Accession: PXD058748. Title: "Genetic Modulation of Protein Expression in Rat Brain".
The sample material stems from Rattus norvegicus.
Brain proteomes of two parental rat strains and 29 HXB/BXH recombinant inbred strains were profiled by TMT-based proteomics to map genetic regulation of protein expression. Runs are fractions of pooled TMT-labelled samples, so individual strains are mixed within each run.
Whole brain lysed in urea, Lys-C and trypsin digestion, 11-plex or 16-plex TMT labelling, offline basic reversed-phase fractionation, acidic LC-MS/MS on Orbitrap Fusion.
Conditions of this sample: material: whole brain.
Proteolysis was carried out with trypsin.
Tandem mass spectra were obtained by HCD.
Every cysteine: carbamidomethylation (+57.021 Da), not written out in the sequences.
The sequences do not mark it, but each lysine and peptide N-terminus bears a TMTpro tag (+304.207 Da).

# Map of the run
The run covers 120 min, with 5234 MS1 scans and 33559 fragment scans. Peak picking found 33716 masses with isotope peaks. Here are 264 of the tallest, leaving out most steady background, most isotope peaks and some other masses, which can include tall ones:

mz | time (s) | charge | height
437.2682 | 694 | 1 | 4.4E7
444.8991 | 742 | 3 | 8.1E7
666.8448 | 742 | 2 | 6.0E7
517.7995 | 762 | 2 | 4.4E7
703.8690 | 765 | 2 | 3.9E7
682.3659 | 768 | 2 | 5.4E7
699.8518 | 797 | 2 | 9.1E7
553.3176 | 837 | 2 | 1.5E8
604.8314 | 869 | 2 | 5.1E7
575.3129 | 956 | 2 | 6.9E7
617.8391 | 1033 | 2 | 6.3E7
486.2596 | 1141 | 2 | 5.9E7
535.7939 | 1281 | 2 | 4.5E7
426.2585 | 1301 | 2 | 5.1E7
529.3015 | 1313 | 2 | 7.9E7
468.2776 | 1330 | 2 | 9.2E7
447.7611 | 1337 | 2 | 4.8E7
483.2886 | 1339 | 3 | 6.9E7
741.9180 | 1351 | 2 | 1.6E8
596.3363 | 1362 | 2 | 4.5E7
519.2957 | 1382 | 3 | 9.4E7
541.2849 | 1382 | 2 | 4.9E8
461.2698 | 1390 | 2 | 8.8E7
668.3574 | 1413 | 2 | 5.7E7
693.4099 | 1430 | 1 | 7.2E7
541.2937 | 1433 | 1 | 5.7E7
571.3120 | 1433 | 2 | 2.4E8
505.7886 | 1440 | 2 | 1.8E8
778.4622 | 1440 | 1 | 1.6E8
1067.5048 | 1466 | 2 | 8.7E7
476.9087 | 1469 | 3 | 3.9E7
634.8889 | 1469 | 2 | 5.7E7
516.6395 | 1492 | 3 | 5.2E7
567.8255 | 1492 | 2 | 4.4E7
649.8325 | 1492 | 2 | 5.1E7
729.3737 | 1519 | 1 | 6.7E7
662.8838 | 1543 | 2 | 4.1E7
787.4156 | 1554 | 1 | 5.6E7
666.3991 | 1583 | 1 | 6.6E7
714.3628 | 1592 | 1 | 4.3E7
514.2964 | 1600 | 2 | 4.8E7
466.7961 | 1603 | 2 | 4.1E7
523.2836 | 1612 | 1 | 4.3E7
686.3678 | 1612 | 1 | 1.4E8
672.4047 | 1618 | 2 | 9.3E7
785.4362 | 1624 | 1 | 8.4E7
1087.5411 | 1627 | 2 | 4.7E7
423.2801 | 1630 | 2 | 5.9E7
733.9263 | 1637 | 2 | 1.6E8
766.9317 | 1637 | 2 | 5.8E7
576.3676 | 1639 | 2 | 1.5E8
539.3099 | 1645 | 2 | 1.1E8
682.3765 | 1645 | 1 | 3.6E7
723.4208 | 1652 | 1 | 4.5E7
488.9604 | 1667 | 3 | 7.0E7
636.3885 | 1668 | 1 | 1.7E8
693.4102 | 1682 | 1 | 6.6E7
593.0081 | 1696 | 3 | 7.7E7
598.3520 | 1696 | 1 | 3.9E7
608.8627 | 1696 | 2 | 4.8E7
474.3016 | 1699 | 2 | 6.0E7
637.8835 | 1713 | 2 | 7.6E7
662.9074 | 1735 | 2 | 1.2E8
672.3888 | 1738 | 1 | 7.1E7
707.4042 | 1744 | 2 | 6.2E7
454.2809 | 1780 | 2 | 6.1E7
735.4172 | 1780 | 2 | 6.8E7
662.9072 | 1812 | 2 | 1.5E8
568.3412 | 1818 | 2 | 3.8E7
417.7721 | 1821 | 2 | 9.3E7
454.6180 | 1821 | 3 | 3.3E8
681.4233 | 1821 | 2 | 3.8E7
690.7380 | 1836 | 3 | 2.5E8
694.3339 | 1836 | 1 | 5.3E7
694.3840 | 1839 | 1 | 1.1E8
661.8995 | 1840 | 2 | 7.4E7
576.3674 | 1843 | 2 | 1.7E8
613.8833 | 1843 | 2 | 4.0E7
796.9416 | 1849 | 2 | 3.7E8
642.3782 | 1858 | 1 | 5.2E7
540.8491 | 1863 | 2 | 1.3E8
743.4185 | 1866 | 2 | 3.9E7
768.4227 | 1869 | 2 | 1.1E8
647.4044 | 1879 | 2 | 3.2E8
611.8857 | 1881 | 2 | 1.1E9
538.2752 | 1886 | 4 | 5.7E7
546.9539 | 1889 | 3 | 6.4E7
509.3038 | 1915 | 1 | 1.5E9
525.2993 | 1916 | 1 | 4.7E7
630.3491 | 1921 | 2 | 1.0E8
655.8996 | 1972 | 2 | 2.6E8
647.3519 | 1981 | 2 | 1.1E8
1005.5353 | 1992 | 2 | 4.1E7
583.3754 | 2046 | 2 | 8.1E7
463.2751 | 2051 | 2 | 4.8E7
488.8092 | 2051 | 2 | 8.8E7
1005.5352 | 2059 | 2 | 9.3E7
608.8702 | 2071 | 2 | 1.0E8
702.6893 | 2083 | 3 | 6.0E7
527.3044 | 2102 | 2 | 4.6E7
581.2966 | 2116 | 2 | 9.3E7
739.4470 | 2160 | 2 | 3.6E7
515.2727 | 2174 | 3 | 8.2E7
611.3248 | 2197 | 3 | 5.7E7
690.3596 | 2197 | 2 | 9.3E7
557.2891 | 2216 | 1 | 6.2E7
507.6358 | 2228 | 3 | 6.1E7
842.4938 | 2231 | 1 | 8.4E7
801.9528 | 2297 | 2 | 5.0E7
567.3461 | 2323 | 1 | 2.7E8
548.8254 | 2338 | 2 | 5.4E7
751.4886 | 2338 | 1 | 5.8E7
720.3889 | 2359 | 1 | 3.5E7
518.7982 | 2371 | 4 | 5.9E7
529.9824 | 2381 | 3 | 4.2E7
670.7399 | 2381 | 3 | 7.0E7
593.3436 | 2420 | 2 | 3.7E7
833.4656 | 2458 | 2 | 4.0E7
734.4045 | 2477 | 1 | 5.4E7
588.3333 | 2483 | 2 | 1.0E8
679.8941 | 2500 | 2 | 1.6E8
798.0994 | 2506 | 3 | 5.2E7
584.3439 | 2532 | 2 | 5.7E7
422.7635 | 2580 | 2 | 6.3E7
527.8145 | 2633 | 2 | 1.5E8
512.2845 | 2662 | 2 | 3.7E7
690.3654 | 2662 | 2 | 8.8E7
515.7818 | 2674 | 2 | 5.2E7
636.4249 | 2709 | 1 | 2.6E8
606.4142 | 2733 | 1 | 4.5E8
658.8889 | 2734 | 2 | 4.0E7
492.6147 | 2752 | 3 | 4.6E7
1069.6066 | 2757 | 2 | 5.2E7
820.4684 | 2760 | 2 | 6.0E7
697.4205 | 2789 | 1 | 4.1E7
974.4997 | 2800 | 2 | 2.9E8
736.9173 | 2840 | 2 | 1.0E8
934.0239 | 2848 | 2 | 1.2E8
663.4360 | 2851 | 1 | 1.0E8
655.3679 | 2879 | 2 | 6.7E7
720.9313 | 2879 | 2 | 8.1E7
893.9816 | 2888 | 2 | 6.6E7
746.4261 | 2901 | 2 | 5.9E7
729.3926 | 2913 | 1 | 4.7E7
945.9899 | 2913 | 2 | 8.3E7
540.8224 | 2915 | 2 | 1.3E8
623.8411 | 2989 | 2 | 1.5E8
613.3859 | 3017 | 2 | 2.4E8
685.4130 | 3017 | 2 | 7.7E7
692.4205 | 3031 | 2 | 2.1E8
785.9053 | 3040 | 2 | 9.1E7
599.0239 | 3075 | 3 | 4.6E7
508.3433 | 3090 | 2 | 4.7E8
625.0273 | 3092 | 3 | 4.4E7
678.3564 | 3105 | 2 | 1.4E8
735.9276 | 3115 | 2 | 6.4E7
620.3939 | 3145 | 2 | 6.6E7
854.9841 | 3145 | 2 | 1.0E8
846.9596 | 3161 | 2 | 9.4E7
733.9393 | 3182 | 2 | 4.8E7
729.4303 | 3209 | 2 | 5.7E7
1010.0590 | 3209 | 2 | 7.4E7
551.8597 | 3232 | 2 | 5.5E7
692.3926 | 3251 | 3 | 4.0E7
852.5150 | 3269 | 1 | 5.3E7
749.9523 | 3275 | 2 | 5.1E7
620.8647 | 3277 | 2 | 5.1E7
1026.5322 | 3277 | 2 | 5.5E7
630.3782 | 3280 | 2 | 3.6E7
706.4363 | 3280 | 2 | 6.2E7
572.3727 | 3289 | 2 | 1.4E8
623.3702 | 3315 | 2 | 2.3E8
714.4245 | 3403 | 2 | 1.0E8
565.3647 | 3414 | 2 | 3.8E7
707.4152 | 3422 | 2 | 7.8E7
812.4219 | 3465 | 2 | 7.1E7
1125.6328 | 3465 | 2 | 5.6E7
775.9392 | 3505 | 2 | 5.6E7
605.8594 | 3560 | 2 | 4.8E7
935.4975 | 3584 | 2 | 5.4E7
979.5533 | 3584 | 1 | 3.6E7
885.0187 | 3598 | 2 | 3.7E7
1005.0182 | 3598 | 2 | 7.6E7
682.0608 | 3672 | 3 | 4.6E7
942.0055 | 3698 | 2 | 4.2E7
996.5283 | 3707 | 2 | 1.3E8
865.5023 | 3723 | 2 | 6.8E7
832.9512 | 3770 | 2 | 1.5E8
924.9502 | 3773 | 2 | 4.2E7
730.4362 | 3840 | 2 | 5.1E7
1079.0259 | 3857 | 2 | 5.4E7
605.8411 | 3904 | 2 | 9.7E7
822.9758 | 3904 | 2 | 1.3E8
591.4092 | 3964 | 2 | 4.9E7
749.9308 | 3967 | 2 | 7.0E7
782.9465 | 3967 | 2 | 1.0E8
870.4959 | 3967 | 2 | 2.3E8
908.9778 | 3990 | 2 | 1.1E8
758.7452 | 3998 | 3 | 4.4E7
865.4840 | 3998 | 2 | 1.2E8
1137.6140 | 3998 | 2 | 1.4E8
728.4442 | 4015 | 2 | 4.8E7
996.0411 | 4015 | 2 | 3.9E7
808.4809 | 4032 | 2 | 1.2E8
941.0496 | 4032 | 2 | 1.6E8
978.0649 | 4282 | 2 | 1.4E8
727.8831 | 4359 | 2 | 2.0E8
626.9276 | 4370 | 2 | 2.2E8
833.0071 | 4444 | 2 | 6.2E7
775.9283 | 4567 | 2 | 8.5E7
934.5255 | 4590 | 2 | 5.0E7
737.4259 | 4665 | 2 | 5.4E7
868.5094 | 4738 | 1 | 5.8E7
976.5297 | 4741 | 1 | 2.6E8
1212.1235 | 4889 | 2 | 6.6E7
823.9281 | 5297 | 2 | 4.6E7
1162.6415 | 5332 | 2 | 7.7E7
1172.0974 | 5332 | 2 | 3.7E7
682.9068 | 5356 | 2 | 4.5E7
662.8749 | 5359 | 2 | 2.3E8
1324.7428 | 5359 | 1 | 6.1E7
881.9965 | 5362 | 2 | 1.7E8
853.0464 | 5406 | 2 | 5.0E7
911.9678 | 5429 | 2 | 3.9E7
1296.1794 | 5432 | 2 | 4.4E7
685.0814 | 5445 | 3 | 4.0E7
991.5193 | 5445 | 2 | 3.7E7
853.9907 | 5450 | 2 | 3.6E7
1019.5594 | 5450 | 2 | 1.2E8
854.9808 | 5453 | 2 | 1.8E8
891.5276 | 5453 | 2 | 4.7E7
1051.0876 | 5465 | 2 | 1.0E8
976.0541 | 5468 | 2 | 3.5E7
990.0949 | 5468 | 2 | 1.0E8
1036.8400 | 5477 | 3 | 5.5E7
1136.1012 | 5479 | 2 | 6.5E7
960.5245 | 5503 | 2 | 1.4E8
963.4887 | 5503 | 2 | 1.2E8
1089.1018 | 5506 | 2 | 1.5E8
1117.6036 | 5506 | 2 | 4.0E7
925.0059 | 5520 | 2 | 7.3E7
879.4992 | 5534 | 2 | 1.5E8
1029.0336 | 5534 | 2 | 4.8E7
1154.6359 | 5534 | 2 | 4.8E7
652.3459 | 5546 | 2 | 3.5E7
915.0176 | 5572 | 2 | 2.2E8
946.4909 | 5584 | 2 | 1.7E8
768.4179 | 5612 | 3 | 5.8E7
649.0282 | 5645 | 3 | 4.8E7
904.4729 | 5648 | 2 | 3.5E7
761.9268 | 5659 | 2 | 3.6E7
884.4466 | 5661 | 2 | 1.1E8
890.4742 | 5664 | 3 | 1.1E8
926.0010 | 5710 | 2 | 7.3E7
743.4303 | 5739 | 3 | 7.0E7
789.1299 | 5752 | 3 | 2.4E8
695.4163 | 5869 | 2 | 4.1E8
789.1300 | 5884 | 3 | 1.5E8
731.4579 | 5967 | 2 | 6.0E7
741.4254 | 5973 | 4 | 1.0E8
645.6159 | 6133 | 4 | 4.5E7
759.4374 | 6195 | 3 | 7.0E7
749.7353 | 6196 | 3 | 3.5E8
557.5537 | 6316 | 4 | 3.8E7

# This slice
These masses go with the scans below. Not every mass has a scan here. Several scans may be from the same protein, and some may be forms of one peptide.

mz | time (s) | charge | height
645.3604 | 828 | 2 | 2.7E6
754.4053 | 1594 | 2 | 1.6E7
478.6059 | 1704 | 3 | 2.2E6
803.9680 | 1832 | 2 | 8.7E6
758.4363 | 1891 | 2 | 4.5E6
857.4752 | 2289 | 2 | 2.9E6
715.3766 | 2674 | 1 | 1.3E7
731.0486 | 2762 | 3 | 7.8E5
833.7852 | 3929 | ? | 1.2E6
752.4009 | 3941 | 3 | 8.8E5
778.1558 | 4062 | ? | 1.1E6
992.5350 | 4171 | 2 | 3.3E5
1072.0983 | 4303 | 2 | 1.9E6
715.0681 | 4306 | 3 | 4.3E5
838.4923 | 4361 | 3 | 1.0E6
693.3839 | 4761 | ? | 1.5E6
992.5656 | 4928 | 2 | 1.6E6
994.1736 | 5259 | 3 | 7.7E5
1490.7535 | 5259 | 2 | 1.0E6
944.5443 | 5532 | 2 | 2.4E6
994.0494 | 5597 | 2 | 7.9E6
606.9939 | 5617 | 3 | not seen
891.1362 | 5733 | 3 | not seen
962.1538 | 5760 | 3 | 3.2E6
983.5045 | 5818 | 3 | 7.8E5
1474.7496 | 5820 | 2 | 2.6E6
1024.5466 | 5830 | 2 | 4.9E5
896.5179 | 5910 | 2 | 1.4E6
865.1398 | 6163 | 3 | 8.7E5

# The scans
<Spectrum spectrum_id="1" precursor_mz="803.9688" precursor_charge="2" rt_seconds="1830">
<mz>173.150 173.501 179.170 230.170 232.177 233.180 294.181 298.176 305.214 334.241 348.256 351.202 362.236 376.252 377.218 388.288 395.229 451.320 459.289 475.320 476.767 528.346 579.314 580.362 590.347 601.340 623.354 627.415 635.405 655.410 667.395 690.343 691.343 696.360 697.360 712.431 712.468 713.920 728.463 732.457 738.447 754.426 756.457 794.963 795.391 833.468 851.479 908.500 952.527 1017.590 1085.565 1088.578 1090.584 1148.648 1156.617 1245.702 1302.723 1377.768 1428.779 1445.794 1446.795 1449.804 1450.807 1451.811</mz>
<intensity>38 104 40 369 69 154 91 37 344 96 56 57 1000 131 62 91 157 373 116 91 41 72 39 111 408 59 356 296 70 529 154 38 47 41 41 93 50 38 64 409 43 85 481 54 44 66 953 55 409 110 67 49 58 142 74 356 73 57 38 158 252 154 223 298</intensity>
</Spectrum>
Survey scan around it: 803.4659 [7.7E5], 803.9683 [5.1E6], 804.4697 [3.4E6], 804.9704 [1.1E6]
Best hit: GPPVTPSSEK (99%)
Interpreted peaks:
362.236  b1
851.479  y5
655.410  b4
756.457  b5
952.527  y6
451.320  y1
623.354  y9++
1245.702  y9
305.214  cleaved tag
627.415  a4
395.229  int PPVT
667.395  y3
1148.648  y8
459.289  b2
580.362  y2
334.241  a1
294.181  int PPV
754.426  y4
1156.617  b9
528.346  a3
833.468  y5-H2O
728.463  a5
794.963  precursor-H2O++
738.447  b5-H2O
476.767  y6++
579.314  int PPVTPS
298.176  int PVT

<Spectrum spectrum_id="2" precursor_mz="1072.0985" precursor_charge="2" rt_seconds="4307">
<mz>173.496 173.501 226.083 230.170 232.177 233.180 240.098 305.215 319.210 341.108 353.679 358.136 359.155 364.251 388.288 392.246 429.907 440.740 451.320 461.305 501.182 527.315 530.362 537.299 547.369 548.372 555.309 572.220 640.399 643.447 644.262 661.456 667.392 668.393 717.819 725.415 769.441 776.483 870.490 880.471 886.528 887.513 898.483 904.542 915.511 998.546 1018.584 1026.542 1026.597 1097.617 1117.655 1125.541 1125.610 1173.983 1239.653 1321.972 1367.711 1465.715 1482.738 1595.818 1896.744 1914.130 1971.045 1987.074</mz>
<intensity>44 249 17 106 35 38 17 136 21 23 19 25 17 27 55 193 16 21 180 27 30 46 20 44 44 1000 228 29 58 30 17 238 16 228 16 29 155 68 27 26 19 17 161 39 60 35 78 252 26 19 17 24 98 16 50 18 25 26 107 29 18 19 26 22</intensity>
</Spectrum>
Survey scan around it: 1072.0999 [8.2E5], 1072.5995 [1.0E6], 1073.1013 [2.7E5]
Best hit: SYLTEQVNQDLPK (99%)
Interpreted peaks:
548.372  y2
1026.542  b6
661.456  y3
555.309  b2
668.393  b3
392.246  b1
451.320  y1
898.483  b5
769.441  b4
305.215  cleaved tag
1482.738  b10
1125.610  b7
1018.584  y6
776.483  y4
640.399  a3
1239.653  b8
527.315  a2
537.299  b2-H2O
904.542  y5
998.546  a6
643.447  y3-H2O
1595.818  b11
364.251  a1
870.490  a5
880.471  b5-H2O
1465.715  b10-NH3
358.136  int NQD
1367.711  b9
530.362  y2-H2O
886.528  y5-H2O
1097.617  a7
359.155  int TEQ
1117.655  y7
887.513  y5-NH3

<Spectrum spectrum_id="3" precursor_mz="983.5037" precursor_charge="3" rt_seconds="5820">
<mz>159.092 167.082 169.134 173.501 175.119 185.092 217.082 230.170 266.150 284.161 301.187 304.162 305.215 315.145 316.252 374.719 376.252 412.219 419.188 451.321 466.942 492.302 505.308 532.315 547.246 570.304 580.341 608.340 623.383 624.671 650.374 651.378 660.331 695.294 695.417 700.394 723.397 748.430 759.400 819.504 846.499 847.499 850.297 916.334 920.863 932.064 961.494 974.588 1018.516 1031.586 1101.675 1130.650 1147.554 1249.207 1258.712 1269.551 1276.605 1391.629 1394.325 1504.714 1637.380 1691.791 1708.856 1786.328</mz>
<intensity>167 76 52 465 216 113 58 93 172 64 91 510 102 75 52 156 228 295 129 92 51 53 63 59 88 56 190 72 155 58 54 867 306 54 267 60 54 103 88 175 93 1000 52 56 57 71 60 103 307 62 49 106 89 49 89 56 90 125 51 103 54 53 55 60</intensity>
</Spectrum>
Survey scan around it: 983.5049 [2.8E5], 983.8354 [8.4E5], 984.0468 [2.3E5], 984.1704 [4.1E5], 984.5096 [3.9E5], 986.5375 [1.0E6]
Best hit: AFGAPVPSVQWLDEEGTTVLQDER (99%)
Interpreted peaks:
847.499  b6
651.378  b4
304.162  y2
1018.516  y9
660.331  y5
412.219  int PSVQ
376.252  b1
175.119  y1
580.341  b3
819.504  a6
266.150  int VPS-H2O
159.092  imm W
623.383  a4
419.188  y3
1391.629  y12
185.092  int PS
1130.650  b9
748.430  b5
1504.714  y13
305.215  cleaved tag
1276.605  y11
1258.712  b10
1147.554  y10
547.246  y4
759.400  y6
167.082  int PS-H2O
315.145  int QW
608.340  int PVPSVQ
284.161  int VPS
505.308  b2-H2O
1031.586  b8
961.494  y8

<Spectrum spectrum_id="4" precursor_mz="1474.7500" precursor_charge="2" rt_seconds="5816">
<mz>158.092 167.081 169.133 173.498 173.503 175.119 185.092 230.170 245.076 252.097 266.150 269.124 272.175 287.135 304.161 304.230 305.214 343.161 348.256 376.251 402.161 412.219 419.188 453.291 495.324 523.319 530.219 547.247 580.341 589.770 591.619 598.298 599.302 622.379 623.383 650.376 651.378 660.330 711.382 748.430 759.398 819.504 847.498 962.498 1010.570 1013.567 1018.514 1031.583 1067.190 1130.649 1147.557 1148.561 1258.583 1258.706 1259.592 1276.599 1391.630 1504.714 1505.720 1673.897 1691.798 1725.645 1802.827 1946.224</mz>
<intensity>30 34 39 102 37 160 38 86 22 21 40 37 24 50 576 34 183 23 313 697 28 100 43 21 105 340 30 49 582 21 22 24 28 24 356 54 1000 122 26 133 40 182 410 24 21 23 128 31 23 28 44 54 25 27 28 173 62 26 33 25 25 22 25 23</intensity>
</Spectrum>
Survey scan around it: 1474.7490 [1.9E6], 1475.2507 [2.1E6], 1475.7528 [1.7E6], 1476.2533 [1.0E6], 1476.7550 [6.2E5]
The same neutral mass as scan 3, in a different charge state and at about the same time. Shared peaks include that scan's y4, y5, y6, y9, y10, y11, y12 and y13.
Best hit: AFGAPVPSVQWLDEEGTTVLQDER (99%)
Interpreted peaks:
651.378  b4
376.251  b1
580.341  b3
304.161  y2
847.498  b6
623.383  a4
523.319  b2
348.256  a1
305.214  cleaved tag
819.504  a6
1276.599  y11
175.119  y1
748.430  b5
1018.514  y9
660.330  y5
495.324  a2
412.219  int PSVQ
1391.630  y12
1148.561  y10 M+1
287.135  y2-NH3
547.247  y4
1147.557  y10
419.188  y3
759.398  y6
185.092  int PS
167.081  int PS-H2O
1505.720  y13 M+1
1031.583  b8
158.092  y1-NH3
530.219  y4-NH3
1259.592  y11-H2O M+1
402.161  y3-NH3
1130.649  b9
1258.706  b10
711.382  int PSVQWL
1504.714  y13
1258.583  y11-H2O
598.298  int PSVQW
1013.567  b8-H2O
245.076  int DE

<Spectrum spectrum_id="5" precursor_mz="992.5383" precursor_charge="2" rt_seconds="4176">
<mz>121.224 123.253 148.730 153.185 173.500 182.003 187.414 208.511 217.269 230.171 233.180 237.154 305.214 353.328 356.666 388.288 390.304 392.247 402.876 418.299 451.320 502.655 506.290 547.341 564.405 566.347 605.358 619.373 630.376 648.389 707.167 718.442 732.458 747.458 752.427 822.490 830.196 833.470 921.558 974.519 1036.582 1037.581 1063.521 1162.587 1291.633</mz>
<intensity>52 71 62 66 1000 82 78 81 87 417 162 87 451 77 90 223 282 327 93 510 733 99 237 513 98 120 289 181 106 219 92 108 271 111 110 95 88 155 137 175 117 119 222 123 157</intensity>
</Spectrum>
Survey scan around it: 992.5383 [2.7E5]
Best hit: SNVIDDDVEEIK (99%)
Interpreted peaks:
451.320  y1
305.214  cleaved tag
392.247  b1
605.358  b3
506.290  b2
1063.521  b7
1291.633  b9
833.470  b5
921.558  y5
1162.587  b8
1037.581  y6 M+1
1036.582  y6
718.442  b4
564.405  y2
822.490  y4

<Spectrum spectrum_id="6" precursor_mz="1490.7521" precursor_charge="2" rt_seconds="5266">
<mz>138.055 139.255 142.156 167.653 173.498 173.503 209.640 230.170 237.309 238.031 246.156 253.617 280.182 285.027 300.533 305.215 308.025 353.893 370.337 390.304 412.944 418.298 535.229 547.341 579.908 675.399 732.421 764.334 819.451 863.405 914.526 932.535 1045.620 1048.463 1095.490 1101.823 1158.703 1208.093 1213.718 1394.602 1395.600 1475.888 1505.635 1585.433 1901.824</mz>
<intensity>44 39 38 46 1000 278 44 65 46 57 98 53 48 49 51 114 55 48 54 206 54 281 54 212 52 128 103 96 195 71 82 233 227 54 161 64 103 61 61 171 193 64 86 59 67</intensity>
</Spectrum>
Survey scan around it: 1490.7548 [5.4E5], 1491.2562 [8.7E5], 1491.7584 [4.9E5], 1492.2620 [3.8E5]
Best hit: IEQGSLILSNVQPSDTMVTQCEAR (99%)
Interpreted peaks:
418.298  b1
932.535  b6
1045.620  b7
547.341  b2
390.304  a1
819.451  b5
1395.600  y12 M+1
1394.602  y12
1095.490  y9
675.399  b3
305.215  cleaved tag
732.421  b4
1158.703  b8
246.156  y2
764.334  y6
1505.635  y13-NH3
914.526  b6-H2O
863.405  y7
535.229  y4

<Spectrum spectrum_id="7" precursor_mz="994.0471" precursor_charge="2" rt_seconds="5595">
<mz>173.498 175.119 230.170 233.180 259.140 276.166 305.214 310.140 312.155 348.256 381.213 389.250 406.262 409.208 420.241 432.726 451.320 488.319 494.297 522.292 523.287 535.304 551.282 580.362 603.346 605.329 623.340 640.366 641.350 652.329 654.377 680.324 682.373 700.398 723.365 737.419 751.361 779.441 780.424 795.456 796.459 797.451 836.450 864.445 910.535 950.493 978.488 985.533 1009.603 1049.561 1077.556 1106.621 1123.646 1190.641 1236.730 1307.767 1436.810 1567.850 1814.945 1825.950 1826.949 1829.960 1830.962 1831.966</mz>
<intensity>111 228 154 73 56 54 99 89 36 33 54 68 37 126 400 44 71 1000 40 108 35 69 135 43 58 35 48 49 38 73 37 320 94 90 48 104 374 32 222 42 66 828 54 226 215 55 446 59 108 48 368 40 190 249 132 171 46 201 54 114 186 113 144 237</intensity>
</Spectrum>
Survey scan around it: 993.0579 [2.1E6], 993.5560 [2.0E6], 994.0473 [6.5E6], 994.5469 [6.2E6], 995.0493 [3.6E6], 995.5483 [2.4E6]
Best hit: DMEALNVLPPDVLTR (99%)
Interpreted peaks:
488.319  y4
797.451  y7
978.488  b6
420.241  b1
751.361  b4
1077.556  b7
680.324  b3
1190.641  b8
175.119  y1
864.445  b5
780.424  y7-NH3
910.535  y8
1567.850  y14
1123.646  y10
1307.767  y12
551.282  b2
1236.730  y11
409.208  int PPDV
1009.603  y9
522.292  int PPDVL
305.214  cleaved tag
700.398  y6
310.140  int PPD
652.329  a3
389.250  y3
985.533  precursor-NH3++
603.346  y5
259.140  y2-NH3
950.493  a6
276.166  y2
836.450  a5
623.340  int PPDVLT
723.365  a4
1049.561  a7
1436.810  y13
1106.621  y10-NH3
312.155  int PDV
523.287  a2
779.441  y7-H2O

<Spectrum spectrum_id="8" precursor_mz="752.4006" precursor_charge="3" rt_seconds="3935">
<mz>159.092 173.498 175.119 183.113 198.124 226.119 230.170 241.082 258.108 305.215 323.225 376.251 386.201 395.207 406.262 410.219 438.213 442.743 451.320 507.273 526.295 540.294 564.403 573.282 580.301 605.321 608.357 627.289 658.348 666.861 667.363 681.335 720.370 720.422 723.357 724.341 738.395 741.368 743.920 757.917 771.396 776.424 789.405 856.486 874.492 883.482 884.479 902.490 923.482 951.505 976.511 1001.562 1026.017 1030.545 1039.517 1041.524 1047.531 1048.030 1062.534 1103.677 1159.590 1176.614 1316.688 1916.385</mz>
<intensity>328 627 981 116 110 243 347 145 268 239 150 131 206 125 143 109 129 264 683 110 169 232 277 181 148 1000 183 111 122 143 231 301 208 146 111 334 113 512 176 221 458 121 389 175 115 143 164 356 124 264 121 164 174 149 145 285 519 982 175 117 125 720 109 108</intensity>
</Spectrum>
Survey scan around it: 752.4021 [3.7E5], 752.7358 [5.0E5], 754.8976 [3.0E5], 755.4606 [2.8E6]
Best hit: TTTWERPQPLPPGWER (99%)
Interpreted peaks:
175.119  y1
741.368  y6
724.341  y6-NH3
159.092  imm W
951.505  y8
305.215  cleaved tag
540.294  b6++
667.363  y11++ M+1
757.917  b10++
608.357  b3
573.282  int TWER
580.301  b7-NH3++
883.482  b13++
406.262  b1
666.861  y11++
438.213  int PPGW
923.482  b5
658.348  y11-NH3++
776.424  b4-H2O
627.289  y5-NH3
723.357  y6-H2O

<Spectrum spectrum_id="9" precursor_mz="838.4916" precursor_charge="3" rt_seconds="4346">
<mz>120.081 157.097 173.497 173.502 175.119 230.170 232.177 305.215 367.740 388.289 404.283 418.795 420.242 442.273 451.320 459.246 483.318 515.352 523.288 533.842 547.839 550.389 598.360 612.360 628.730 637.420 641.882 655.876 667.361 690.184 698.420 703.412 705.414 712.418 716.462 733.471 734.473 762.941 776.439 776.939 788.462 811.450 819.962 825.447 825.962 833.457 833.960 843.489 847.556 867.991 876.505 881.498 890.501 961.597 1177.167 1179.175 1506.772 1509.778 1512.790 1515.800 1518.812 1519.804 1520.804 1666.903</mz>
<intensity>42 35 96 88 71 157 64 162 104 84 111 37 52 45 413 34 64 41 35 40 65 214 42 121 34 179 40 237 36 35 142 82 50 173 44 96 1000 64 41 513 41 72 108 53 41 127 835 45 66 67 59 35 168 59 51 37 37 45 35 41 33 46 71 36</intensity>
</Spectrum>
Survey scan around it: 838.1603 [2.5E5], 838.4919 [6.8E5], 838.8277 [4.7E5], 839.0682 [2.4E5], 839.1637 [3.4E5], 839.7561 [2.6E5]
Best hit: VKEEESLENIPSVK (99%)
Interpreted peaks:
734.473  y4
833.960  b9++
776.939  b8++
451.320  y1
655.876  b6++
550.389  y2
637.420  y3
712.418  b7++
890.501  b10++
305.215  cleaved tag
612.360  b5++
404.283  b1
367.740  y4++
703.412  b7-H2O++
847.556  y5
547.839  b4++
483.318  b3++
961.597  y6
825.447  b9-NH3++
716.462  y4-H2O
418.795  b2++
1666.903  b9
881.498  b10-H2O++

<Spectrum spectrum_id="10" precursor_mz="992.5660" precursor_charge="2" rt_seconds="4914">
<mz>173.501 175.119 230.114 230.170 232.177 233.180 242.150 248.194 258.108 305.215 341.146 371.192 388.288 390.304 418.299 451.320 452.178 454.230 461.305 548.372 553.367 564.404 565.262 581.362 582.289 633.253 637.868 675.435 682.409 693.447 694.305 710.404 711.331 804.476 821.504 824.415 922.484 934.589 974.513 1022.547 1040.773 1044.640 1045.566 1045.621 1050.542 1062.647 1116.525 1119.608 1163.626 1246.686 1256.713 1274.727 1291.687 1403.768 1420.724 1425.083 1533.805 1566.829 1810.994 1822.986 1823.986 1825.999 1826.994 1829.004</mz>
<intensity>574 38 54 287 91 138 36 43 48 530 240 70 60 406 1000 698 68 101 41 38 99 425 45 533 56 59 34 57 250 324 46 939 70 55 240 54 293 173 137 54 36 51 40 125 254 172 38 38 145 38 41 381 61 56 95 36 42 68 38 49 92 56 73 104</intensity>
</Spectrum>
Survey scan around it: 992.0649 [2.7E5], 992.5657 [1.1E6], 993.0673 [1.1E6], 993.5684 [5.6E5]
Best hit: LYEPDQLQELK (99%)
Interpreted peaks:
418.299  b1
710.404  b3
451.320  y1
581.362  b2
305.215  cleaved tag
564.404  y2
390.304  a1
1274.727  y8
693.447  y3
922.484  b5
1050.542  b6
682.409  a3
821.504  y4
341.146  int PDQ
934.589  y5
1062.647  y6
1163.626  b7
1045.621  y6-NH3
454.230  int PDQL
553.367  a2
1420.724  b9
711.331  int PDQLQE
371.192  int LQE
1566.829  y10
1291.687  b8
675.435  y3-H2O
1403.768  y9
582.289  int PDQLQ
804.476  y4-NH3
230.114  int QE-CO
1022.547  a6
1044.640  y6-H2O
258.108  int QE
1533.805  b10
1256.713  y8-H2O
242.150  int QL
637.868  y8++

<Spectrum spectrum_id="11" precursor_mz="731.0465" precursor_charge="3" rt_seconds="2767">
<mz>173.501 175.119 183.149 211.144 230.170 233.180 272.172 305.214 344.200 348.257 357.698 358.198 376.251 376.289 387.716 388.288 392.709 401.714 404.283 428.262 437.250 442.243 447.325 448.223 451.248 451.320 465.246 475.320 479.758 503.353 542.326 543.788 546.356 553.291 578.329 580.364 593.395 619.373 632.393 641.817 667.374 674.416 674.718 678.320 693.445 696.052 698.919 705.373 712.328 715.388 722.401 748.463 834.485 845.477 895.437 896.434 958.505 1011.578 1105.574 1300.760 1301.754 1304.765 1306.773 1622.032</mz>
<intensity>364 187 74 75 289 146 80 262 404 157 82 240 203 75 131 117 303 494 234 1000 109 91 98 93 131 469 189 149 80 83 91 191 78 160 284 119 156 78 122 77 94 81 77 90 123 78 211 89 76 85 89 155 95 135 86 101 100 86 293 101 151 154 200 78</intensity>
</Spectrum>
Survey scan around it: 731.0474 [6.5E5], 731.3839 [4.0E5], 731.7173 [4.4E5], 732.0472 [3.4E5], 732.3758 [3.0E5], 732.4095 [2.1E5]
Best hit: CLHSVGQPLTGHGDPVGR (98%)
Interpreted peaks:
428.262  y4
401.714  b4++
392.709  b4-H2O++
1105.574  y11
578.329  b2
305.214  cleaved tag
358.198  b3++
543.788  b7++
465.246  b1
175.119  y1
553.291  y11++
451.248  b5++
437.250  a1
958.505  b6
448.223  y9++
442.243  b5-H2O++
895.437  y9
715.388  b3
479.758  b6++

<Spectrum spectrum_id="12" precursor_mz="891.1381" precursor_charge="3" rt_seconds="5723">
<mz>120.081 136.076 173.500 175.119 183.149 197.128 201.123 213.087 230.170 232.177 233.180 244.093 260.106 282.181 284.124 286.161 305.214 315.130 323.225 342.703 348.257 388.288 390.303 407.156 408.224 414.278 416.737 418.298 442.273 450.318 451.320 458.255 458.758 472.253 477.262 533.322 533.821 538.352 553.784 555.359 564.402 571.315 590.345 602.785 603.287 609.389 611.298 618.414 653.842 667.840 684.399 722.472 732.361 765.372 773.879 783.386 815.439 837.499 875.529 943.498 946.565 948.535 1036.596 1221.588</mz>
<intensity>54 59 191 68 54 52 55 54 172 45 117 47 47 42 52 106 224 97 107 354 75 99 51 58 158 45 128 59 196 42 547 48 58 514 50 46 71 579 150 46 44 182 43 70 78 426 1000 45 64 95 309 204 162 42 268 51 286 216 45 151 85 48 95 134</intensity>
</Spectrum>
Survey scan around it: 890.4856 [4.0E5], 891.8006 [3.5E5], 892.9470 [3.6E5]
Best hit: HELMQYDLETAAQDLASK (99%)
Interpreted peaks:
611.298  b7++
538.352  y2
451.320  y1
472.253  b5++
609.389  y3
342.703  b3++
684.399  b3
815.439  b4
773.879  b10-H2O++
305.214  cleaved tag
837.499  y5
722.472  y4
442.273  b1
571.315  b2
732.361  b9++
408.224  b4++
943.498  b5
553.784  b6++
1221.588  b7
286.161  b2++
315.130  int AQD
1036.596  y7
667.840  b8++
603.287  b7-NH3++ M+1
602.785  b7-NH3++
136.076  imm Y
407.156  int QYD
948.535  y6-NH3
260.106  int MQ
244.093  int QD
414.278  a1

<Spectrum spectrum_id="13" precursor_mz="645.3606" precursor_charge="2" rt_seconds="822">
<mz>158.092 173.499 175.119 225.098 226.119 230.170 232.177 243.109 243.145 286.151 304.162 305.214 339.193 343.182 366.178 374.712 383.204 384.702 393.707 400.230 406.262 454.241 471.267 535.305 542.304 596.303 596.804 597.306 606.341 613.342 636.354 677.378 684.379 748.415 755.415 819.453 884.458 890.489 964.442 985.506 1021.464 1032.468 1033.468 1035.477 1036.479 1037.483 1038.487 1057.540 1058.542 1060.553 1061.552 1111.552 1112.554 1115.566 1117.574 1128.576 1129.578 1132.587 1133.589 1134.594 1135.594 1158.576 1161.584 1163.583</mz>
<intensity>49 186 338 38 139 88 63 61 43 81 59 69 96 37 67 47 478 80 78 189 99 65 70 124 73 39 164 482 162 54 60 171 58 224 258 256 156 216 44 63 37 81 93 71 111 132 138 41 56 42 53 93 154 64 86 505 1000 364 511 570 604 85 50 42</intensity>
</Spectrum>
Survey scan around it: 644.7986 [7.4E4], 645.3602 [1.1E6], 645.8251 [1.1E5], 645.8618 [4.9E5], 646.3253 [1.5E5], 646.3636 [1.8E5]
Best hit: TEAAAAAPQR (99%)
Interpreted peaks:
383.204  y3-NH3
175.119  y1
755.415  y8
819.453  b6
748.415  b5
890.489  b7
400.230  y3
677.378  b4
606.341  b3
884.458  y9
535.305  b2
406.262  b1
286.151  y2-NH3
542.304  y5
471.267  y4
305.214  cleaved tag
454.241  y4-NH3
636.354  precursor-H2O++
684.379  y7
613.342  y6
158.092  y1-NH3

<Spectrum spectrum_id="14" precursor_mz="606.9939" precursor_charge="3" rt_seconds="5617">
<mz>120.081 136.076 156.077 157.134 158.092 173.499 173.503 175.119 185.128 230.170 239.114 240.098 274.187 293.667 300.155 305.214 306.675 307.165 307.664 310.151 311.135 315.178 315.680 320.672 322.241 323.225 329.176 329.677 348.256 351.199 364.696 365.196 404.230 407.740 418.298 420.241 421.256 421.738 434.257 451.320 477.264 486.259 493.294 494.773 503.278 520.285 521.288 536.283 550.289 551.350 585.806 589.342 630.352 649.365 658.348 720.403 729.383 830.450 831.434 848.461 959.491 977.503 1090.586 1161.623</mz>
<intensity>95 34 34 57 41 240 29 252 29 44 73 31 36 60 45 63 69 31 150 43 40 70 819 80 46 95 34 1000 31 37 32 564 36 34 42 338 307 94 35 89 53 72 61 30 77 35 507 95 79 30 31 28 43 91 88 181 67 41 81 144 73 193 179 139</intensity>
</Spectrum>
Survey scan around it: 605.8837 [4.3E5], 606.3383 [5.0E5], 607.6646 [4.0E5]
Best hit: DTHALEQALDFVR (99%)
Interpreted peaks:
329.677  b3++
365.196  b4++
521.288  b2
420.241  b1
421.256  y3
175.119  y1
977.503  y8
720.403  y6
1090.586  y9
848.461  y7
1161.623  y10
536.283  y4
120.081  imm F
421.738  b5++
649.365  y5
658.348  b3
831.434  y7-NH3
320.672  b3-H2O++
550.289  b7++
503.278  b2-H2O
959.491  y8-H2O
239.114  int TH
486.259  b6++
729.383  b4
305.214  cleaved tag
493.294  a2
157.134  int AL-CO
300.155  int ALD
310.151  int THA
630.352  a3
158.092  y1-NH3
830.450  y7-H2O
404.230  y3-NH3
274.187  y2
585.806  b8++
185.128  int AL

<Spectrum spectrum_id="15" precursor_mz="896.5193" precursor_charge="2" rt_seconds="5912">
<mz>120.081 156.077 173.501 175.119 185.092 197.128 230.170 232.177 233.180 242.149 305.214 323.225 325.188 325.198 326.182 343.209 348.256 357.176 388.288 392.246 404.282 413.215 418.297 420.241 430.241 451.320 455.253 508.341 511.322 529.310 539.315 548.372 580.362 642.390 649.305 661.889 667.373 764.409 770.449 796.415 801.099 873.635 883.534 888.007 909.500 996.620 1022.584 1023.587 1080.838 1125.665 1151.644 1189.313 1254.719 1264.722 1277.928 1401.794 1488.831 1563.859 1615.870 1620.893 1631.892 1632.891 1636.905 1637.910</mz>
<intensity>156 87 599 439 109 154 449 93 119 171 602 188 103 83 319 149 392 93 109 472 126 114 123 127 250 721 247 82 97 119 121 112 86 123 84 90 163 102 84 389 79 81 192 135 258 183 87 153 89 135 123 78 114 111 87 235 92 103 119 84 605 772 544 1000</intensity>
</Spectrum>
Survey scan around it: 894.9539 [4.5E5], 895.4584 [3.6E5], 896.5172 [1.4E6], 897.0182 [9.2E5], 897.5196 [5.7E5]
Best hit: SFQEILQIVSPAR (99%)
Interpreted peaks:
305.214  cleaved tag
392.246  b1
175.119  y1
796.415  b4
326.182  y3-NH3
909.500  b5
430.241  y4
883.534  y8
996.620  y9
667.373  b3
120.081  imm F
343.209  y3
1125.665  y10
888.007  precursor-NH3++
642.390  y6
539.315  b2
529.310  y5
413.215  y4-NH3
511.322  a2
1022.584  b6
770.449  y7
325.198  y3-H2O

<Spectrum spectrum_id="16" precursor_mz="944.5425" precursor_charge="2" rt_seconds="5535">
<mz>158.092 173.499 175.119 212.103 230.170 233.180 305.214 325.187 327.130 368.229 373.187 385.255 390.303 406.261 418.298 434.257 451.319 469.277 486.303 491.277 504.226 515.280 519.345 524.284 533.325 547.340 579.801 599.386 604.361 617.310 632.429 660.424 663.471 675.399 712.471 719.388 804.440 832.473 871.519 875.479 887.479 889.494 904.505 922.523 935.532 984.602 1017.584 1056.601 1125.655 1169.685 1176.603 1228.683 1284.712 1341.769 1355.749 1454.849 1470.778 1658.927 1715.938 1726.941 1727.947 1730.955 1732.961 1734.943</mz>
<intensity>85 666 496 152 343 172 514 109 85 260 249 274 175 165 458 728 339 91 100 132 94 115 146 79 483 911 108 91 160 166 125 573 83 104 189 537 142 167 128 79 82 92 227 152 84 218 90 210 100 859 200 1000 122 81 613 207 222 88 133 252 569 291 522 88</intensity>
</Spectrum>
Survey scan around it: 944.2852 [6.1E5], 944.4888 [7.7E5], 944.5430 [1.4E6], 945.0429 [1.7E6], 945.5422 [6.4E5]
Best hit: LDADLGGTEILTPLR (99%)
Interpreted peaks:
1169.685  y11
1355.749  y13
719.388  b4
305.214  cleaved tag
175.119  y1
533.325  b2
418.298  b1
385.255  y3
368.229  y3-NH3
1470.778  y14
1056.601  y10
1176.603  b9
712.471  y6
390.303  a1
832.473  b5
604.361  b3
1284.712  y12
486.303  y4
889.494  b6
469.277  y4-NH3
599.386  y5
158.092  y1-NH3
935.532  precursor-H2O++

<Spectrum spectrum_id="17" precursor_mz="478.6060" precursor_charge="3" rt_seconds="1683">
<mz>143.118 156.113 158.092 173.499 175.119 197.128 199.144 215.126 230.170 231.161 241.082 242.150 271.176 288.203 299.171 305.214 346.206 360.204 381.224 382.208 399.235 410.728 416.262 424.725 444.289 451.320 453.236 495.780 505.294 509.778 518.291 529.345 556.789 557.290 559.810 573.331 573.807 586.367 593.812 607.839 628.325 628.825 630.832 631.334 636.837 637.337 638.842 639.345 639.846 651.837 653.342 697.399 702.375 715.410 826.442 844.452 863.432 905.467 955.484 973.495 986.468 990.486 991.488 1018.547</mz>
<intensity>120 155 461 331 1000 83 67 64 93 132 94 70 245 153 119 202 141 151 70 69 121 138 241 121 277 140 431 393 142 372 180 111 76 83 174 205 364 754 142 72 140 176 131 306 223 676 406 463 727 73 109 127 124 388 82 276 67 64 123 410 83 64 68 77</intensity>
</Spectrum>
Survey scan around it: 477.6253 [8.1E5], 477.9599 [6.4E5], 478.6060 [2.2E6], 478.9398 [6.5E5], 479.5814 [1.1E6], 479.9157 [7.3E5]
Best hit: REEEGIQLR (60%); REEEGLQLR (35%)
Interpreted peaks (first sequence):
175.119  y1
586.367  y5
158.092  y1-NH3
453.236  b5++
973.495  y8
715.410  y6
509.778  b6++
573.807  b7++
844.452  y7
271.176  y2-NH3
416.262  y3
573.331  b2-NH3
305.214  cleaved tag
288.203  y2
360.204  b3++
231.161  b1++
697.399  y6-H2O
702.375  b3-NH3
955.484  y8-H2O
424.725  b4++
399.235  y3-NH3
299.171  int GIQ
529.345  y4
826.442  y7-H2O
1018.547  b6
242.150  int IQ
905.467  b5

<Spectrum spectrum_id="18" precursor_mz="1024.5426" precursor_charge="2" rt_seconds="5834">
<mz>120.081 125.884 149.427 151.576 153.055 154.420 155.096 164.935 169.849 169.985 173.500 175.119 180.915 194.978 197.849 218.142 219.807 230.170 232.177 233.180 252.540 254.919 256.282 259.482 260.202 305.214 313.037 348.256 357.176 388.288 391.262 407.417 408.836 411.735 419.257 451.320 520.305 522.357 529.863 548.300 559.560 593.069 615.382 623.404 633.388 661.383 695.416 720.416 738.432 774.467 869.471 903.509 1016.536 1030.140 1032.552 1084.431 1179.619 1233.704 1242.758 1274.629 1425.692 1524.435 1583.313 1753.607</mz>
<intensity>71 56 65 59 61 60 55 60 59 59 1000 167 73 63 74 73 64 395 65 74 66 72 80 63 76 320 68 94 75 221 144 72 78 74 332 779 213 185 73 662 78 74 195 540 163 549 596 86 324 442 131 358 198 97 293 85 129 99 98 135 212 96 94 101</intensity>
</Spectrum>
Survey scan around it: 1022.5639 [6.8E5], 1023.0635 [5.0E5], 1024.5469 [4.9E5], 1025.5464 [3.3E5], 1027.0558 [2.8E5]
Best hit: NELLEEFMDTAK (99%)
Interpreted peaks:
451.320  y1
548.300  b2
661.383  b3
623.404  y3
774.467  b4
903.509  b5
419.257  b1
738.432  y4
305.214  cleaved tag
1032.552  b6
520.305  a2
1425.692  b9
1016.536  y6
522.357  y2
633.388  a3
391.262  a1
1274.629  y8
869.471  y5
1179.619  b7
720.416  y4-H2O
120.081  imm F

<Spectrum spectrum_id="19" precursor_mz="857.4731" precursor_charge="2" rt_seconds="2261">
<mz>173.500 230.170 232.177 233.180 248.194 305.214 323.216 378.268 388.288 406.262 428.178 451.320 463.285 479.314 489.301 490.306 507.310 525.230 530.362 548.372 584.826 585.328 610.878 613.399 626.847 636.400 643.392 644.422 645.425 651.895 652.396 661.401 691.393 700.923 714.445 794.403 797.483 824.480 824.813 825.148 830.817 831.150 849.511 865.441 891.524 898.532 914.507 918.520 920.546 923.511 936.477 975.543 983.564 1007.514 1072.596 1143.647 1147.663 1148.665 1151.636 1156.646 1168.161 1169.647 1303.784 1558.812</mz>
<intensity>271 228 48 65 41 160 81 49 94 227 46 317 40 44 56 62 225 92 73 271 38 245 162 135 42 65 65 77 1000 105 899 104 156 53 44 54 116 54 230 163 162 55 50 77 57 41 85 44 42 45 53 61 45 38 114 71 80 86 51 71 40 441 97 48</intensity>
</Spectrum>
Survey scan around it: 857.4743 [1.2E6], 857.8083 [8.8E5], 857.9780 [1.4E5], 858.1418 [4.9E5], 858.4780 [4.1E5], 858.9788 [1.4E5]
Best hit: TMEQAAAAANK (90%)
Interpreted peaks:
451.320  y1
406.262  b1
305.214  cleaved tag
865.441  b5
636.400  y3
794.403  b4
936.477  b6
849.511  y6
378.268  a1
920.546  y7
1007.514  b7

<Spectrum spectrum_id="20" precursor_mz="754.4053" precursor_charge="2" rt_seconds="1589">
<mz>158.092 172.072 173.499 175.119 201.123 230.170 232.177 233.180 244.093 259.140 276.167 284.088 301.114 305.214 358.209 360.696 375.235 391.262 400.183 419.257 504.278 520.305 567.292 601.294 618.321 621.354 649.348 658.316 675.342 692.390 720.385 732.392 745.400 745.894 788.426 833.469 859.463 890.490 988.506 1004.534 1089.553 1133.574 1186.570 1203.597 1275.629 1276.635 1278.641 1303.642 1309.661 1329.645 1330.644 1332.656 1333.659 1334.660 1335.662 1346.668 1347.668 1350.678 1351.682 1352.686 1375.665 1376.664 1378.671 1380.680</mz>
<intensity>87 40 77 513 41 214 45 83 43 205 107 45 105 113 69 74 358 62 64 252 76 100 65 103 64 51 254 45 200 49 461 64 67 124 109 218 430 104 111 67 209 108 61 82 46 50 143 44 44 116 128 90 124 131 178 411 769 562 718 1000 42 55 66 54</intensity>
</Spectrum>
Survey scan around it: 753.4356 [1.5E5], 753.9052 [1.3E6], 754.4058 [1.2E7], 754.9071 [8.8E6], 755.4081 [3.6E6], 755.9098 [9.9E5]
Best hit: NTEAIGNEVTR (99%)
Interpreted peaks:
175.119  y1
720.385  b4
859.463  y8
375.235  y3
649.348  b3
419.257  b1
833.469  b5
1089.553  y10
259.140  y2-NH3
675.342  y6
745.894  precursor-NH3++
305.214  cleaved tag
988.506  y9
788.426  y7
1133.574  b8
276.167  y2
301.114  int GNE
890.490  b6
601.294  y5-NH3
520.305  b2
158.092  y1-NH3
504.278  y4
358.209  y3-NH3
745.400  precursor-H2O++
1004.534  b7
400.183  int GNEV
618.321  y5
391.262  a1
621.354  a3
692.390  a4
658.316  y6-NH3
244.093  int NE
201.123  int VT
172.072  int GN

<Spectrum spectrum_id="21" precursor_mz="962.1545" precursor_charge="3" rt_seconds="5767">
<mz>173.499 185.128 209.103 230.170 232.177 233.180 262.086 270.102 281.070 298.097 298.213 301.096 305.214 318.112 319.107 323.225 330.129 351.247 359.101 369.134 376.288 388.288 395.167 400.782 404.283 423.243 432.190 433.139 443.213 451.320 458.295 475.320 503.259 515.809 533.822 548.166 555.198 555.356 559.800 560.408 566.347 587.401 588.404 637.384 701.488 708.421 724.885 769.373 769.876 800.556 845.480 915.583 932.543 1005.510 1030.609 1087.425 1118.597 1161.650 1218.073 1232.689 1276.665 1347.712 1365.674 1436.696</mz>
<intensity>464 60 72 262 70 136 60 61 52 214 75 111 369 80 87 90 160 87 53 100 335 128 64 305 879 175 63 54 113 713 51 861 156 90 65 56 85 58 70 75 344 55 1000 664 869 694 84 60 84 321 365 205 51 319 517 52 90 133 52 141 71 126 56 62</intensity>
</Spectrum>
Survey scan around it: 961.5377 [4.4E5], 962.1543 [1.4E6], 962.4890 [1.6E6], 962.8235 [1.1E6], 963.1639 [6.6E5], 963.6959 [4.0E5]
Best hit: VAILVDDMADTCGTICHAADK (99%)
Interpreted peaks:
588.404  b3
404.283  b1
701.488  b4
475.320  b2
451.320  y1
708.421  y4
637.384  y3
1030.609  b7
305.214  cleaved tag
845.480  y5
566.347  y2
376.288  a1
800.556  b5
1005.510  y6
298.097  int CH
915.583  b6
423.243  y5++
330.129  int VDD
503.259  y6++
1232.689  b9
1161.650  b8
1347.712  b10
443.213  int LVDD
301.096  int TCG-H2O
369.134  int CHA
1118.597  y7
319.107  int TCG
769.876  y11++ M+1
318.112  int DMA
298.213  int AIL
560.408  a3
209.103  int HA
1276.665  y9
559.800  y7++
395.167  int HAAD
432.190  int CGTI
1436.696  y10
270.102  int CH-CO
769.373  y11++
185.128  int AI
262.086  int TC
433.139  int DDMA

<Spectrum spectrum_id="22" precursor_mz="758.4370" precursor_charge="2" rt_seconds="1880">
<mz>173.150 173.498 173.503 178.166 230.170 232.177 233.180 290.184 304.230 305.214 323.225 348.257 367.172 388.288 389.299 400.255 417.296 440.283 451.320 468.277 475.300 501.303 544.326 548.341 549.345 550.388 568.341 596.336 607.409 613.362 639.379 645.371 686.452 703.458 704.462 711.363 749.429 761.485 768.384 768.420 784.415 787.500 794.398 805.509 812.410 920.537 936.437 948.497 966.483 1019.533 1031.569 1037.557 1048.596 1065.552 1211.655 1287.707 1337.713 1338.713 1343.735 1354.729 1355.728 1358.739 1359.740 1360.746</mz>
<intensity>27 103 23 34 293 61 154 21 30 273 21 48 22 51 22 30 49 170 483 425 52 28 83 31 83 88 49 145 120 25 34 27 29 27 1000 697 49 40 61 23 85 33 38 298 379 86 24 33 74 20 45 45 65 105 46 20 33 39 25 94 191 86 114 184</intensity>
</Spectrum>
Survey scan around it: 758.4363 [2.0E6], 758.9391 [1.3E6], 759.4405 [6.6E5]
Best hit: YQDTPGVK (99%)
Interpreted peaks:
704.462  y4
711.363  b3
451.320  y1
468.277  b1
812.410  b4
805.509  y5
305.214  cleaved tag
440.283  a1
596.336  b2
607.409  y3
1065.552  b7
550.388  y2
920.537  y6
784.415  a4
966.483  b6
1048.596  y7
749.429  precursor-H2O++
568.341  a2
1037.557  a7
1031.569  y7-NH3
794.398  b4-H2O
787.500  y5-H2O
686.452  y4-H2O

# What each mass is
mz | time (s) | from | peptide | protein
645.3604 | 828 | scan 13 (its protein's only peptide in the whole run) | TEAAAAAPQR | Bag3 (rests on one peptide)
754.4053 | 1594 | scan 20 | NTEAIGNEVTR | Pi4ka
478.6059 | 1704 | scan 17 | REEEGIQLR (I or L uncertain) | Kpna6 (or a close relative)
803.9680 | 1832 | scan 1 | GPPVTPSSEK | Clasp1
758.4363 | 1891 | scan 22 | YQDTPGVK | Acly
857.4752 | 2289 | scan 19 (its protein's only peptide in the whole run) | TMEQAAAAANK | Snrpb2 (rests on one peptide)
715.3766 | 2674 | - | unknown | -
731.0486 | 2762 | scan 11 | CLHSVGQPLTGHGDPVGR | Pck2
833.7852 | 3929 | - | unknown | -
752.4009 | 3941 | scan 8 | TTTWERPQPLPPGWER | Wwp1
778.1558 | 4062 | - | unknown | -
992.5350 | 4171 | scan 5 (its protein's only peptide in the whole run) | SNVIDDDVEEIK | Stam2 (rests on one peptide)
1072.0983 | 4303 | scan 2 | SYLTEQVNQDLPK | Pck2
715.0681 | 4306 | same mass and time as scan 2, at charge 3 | SYLTEQVNQDLPK | Pck2
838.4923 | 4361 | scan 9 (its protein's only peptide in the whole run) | VKEEESLENIPSVK | Rab3gap1 (rests on one peptide)
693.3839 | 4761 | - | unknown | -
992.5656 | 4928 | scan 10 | LYEPDQLQELK | Fam120a
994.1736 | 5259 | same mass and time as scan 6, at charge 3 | IEQGSLILSNVQPSDTMVTQCEAR | L1cam
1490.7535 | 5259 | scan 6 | IEQGSLILSNVQPSDTMVTQCEAR | L1cam
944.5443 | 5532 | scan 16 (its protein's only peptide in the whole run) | LDADLGGTEILTPLR | Vwa5a (rests on one peptide)
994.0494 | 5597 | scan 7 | DMEALNVLPPDVLTR | Cars1
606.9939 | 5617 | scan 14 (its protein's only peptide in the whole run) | DTHALEQALDFVR | Grm2 (rests on one peptide)
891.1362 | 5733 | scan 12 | HELMQYDLETAAQDLASK | Snx4
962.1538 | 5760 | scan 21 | VAILVDDMADTCGTICHAADK | Prps1 (or a close relative)
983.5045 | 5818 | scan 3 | AFGAPVPSVQWLDEEGTTVLQDER | L1cam
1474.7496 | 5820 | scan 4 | AFGAPVPSVQWLDEEGTTVLQDER | L1cam
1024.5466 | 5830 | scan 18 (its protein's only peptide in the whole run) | NELLEEFMDTAK | Ptcd3 (rests on one peptide)
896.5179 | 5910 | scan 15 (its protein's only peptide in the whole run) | SFQEILQIVSPAR | Mon2 (rests on one peptide)
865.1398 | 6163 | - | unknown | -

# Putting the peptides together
- Scans 2 and 11: 2 peptides of Phosphoenolpyruvate carboxykinase [GTP], mitochondrial (Pck2, F1LQJ7). These scans cover residues 237-254 and 639-651 of its 667 residues.
- Scans 3, 4 and 6: 2 peptides of Neural cell adhesion molecule L1 (L1cam, Q05695). These scans cover residues 383-406 and 449-472 of its 1259 residues.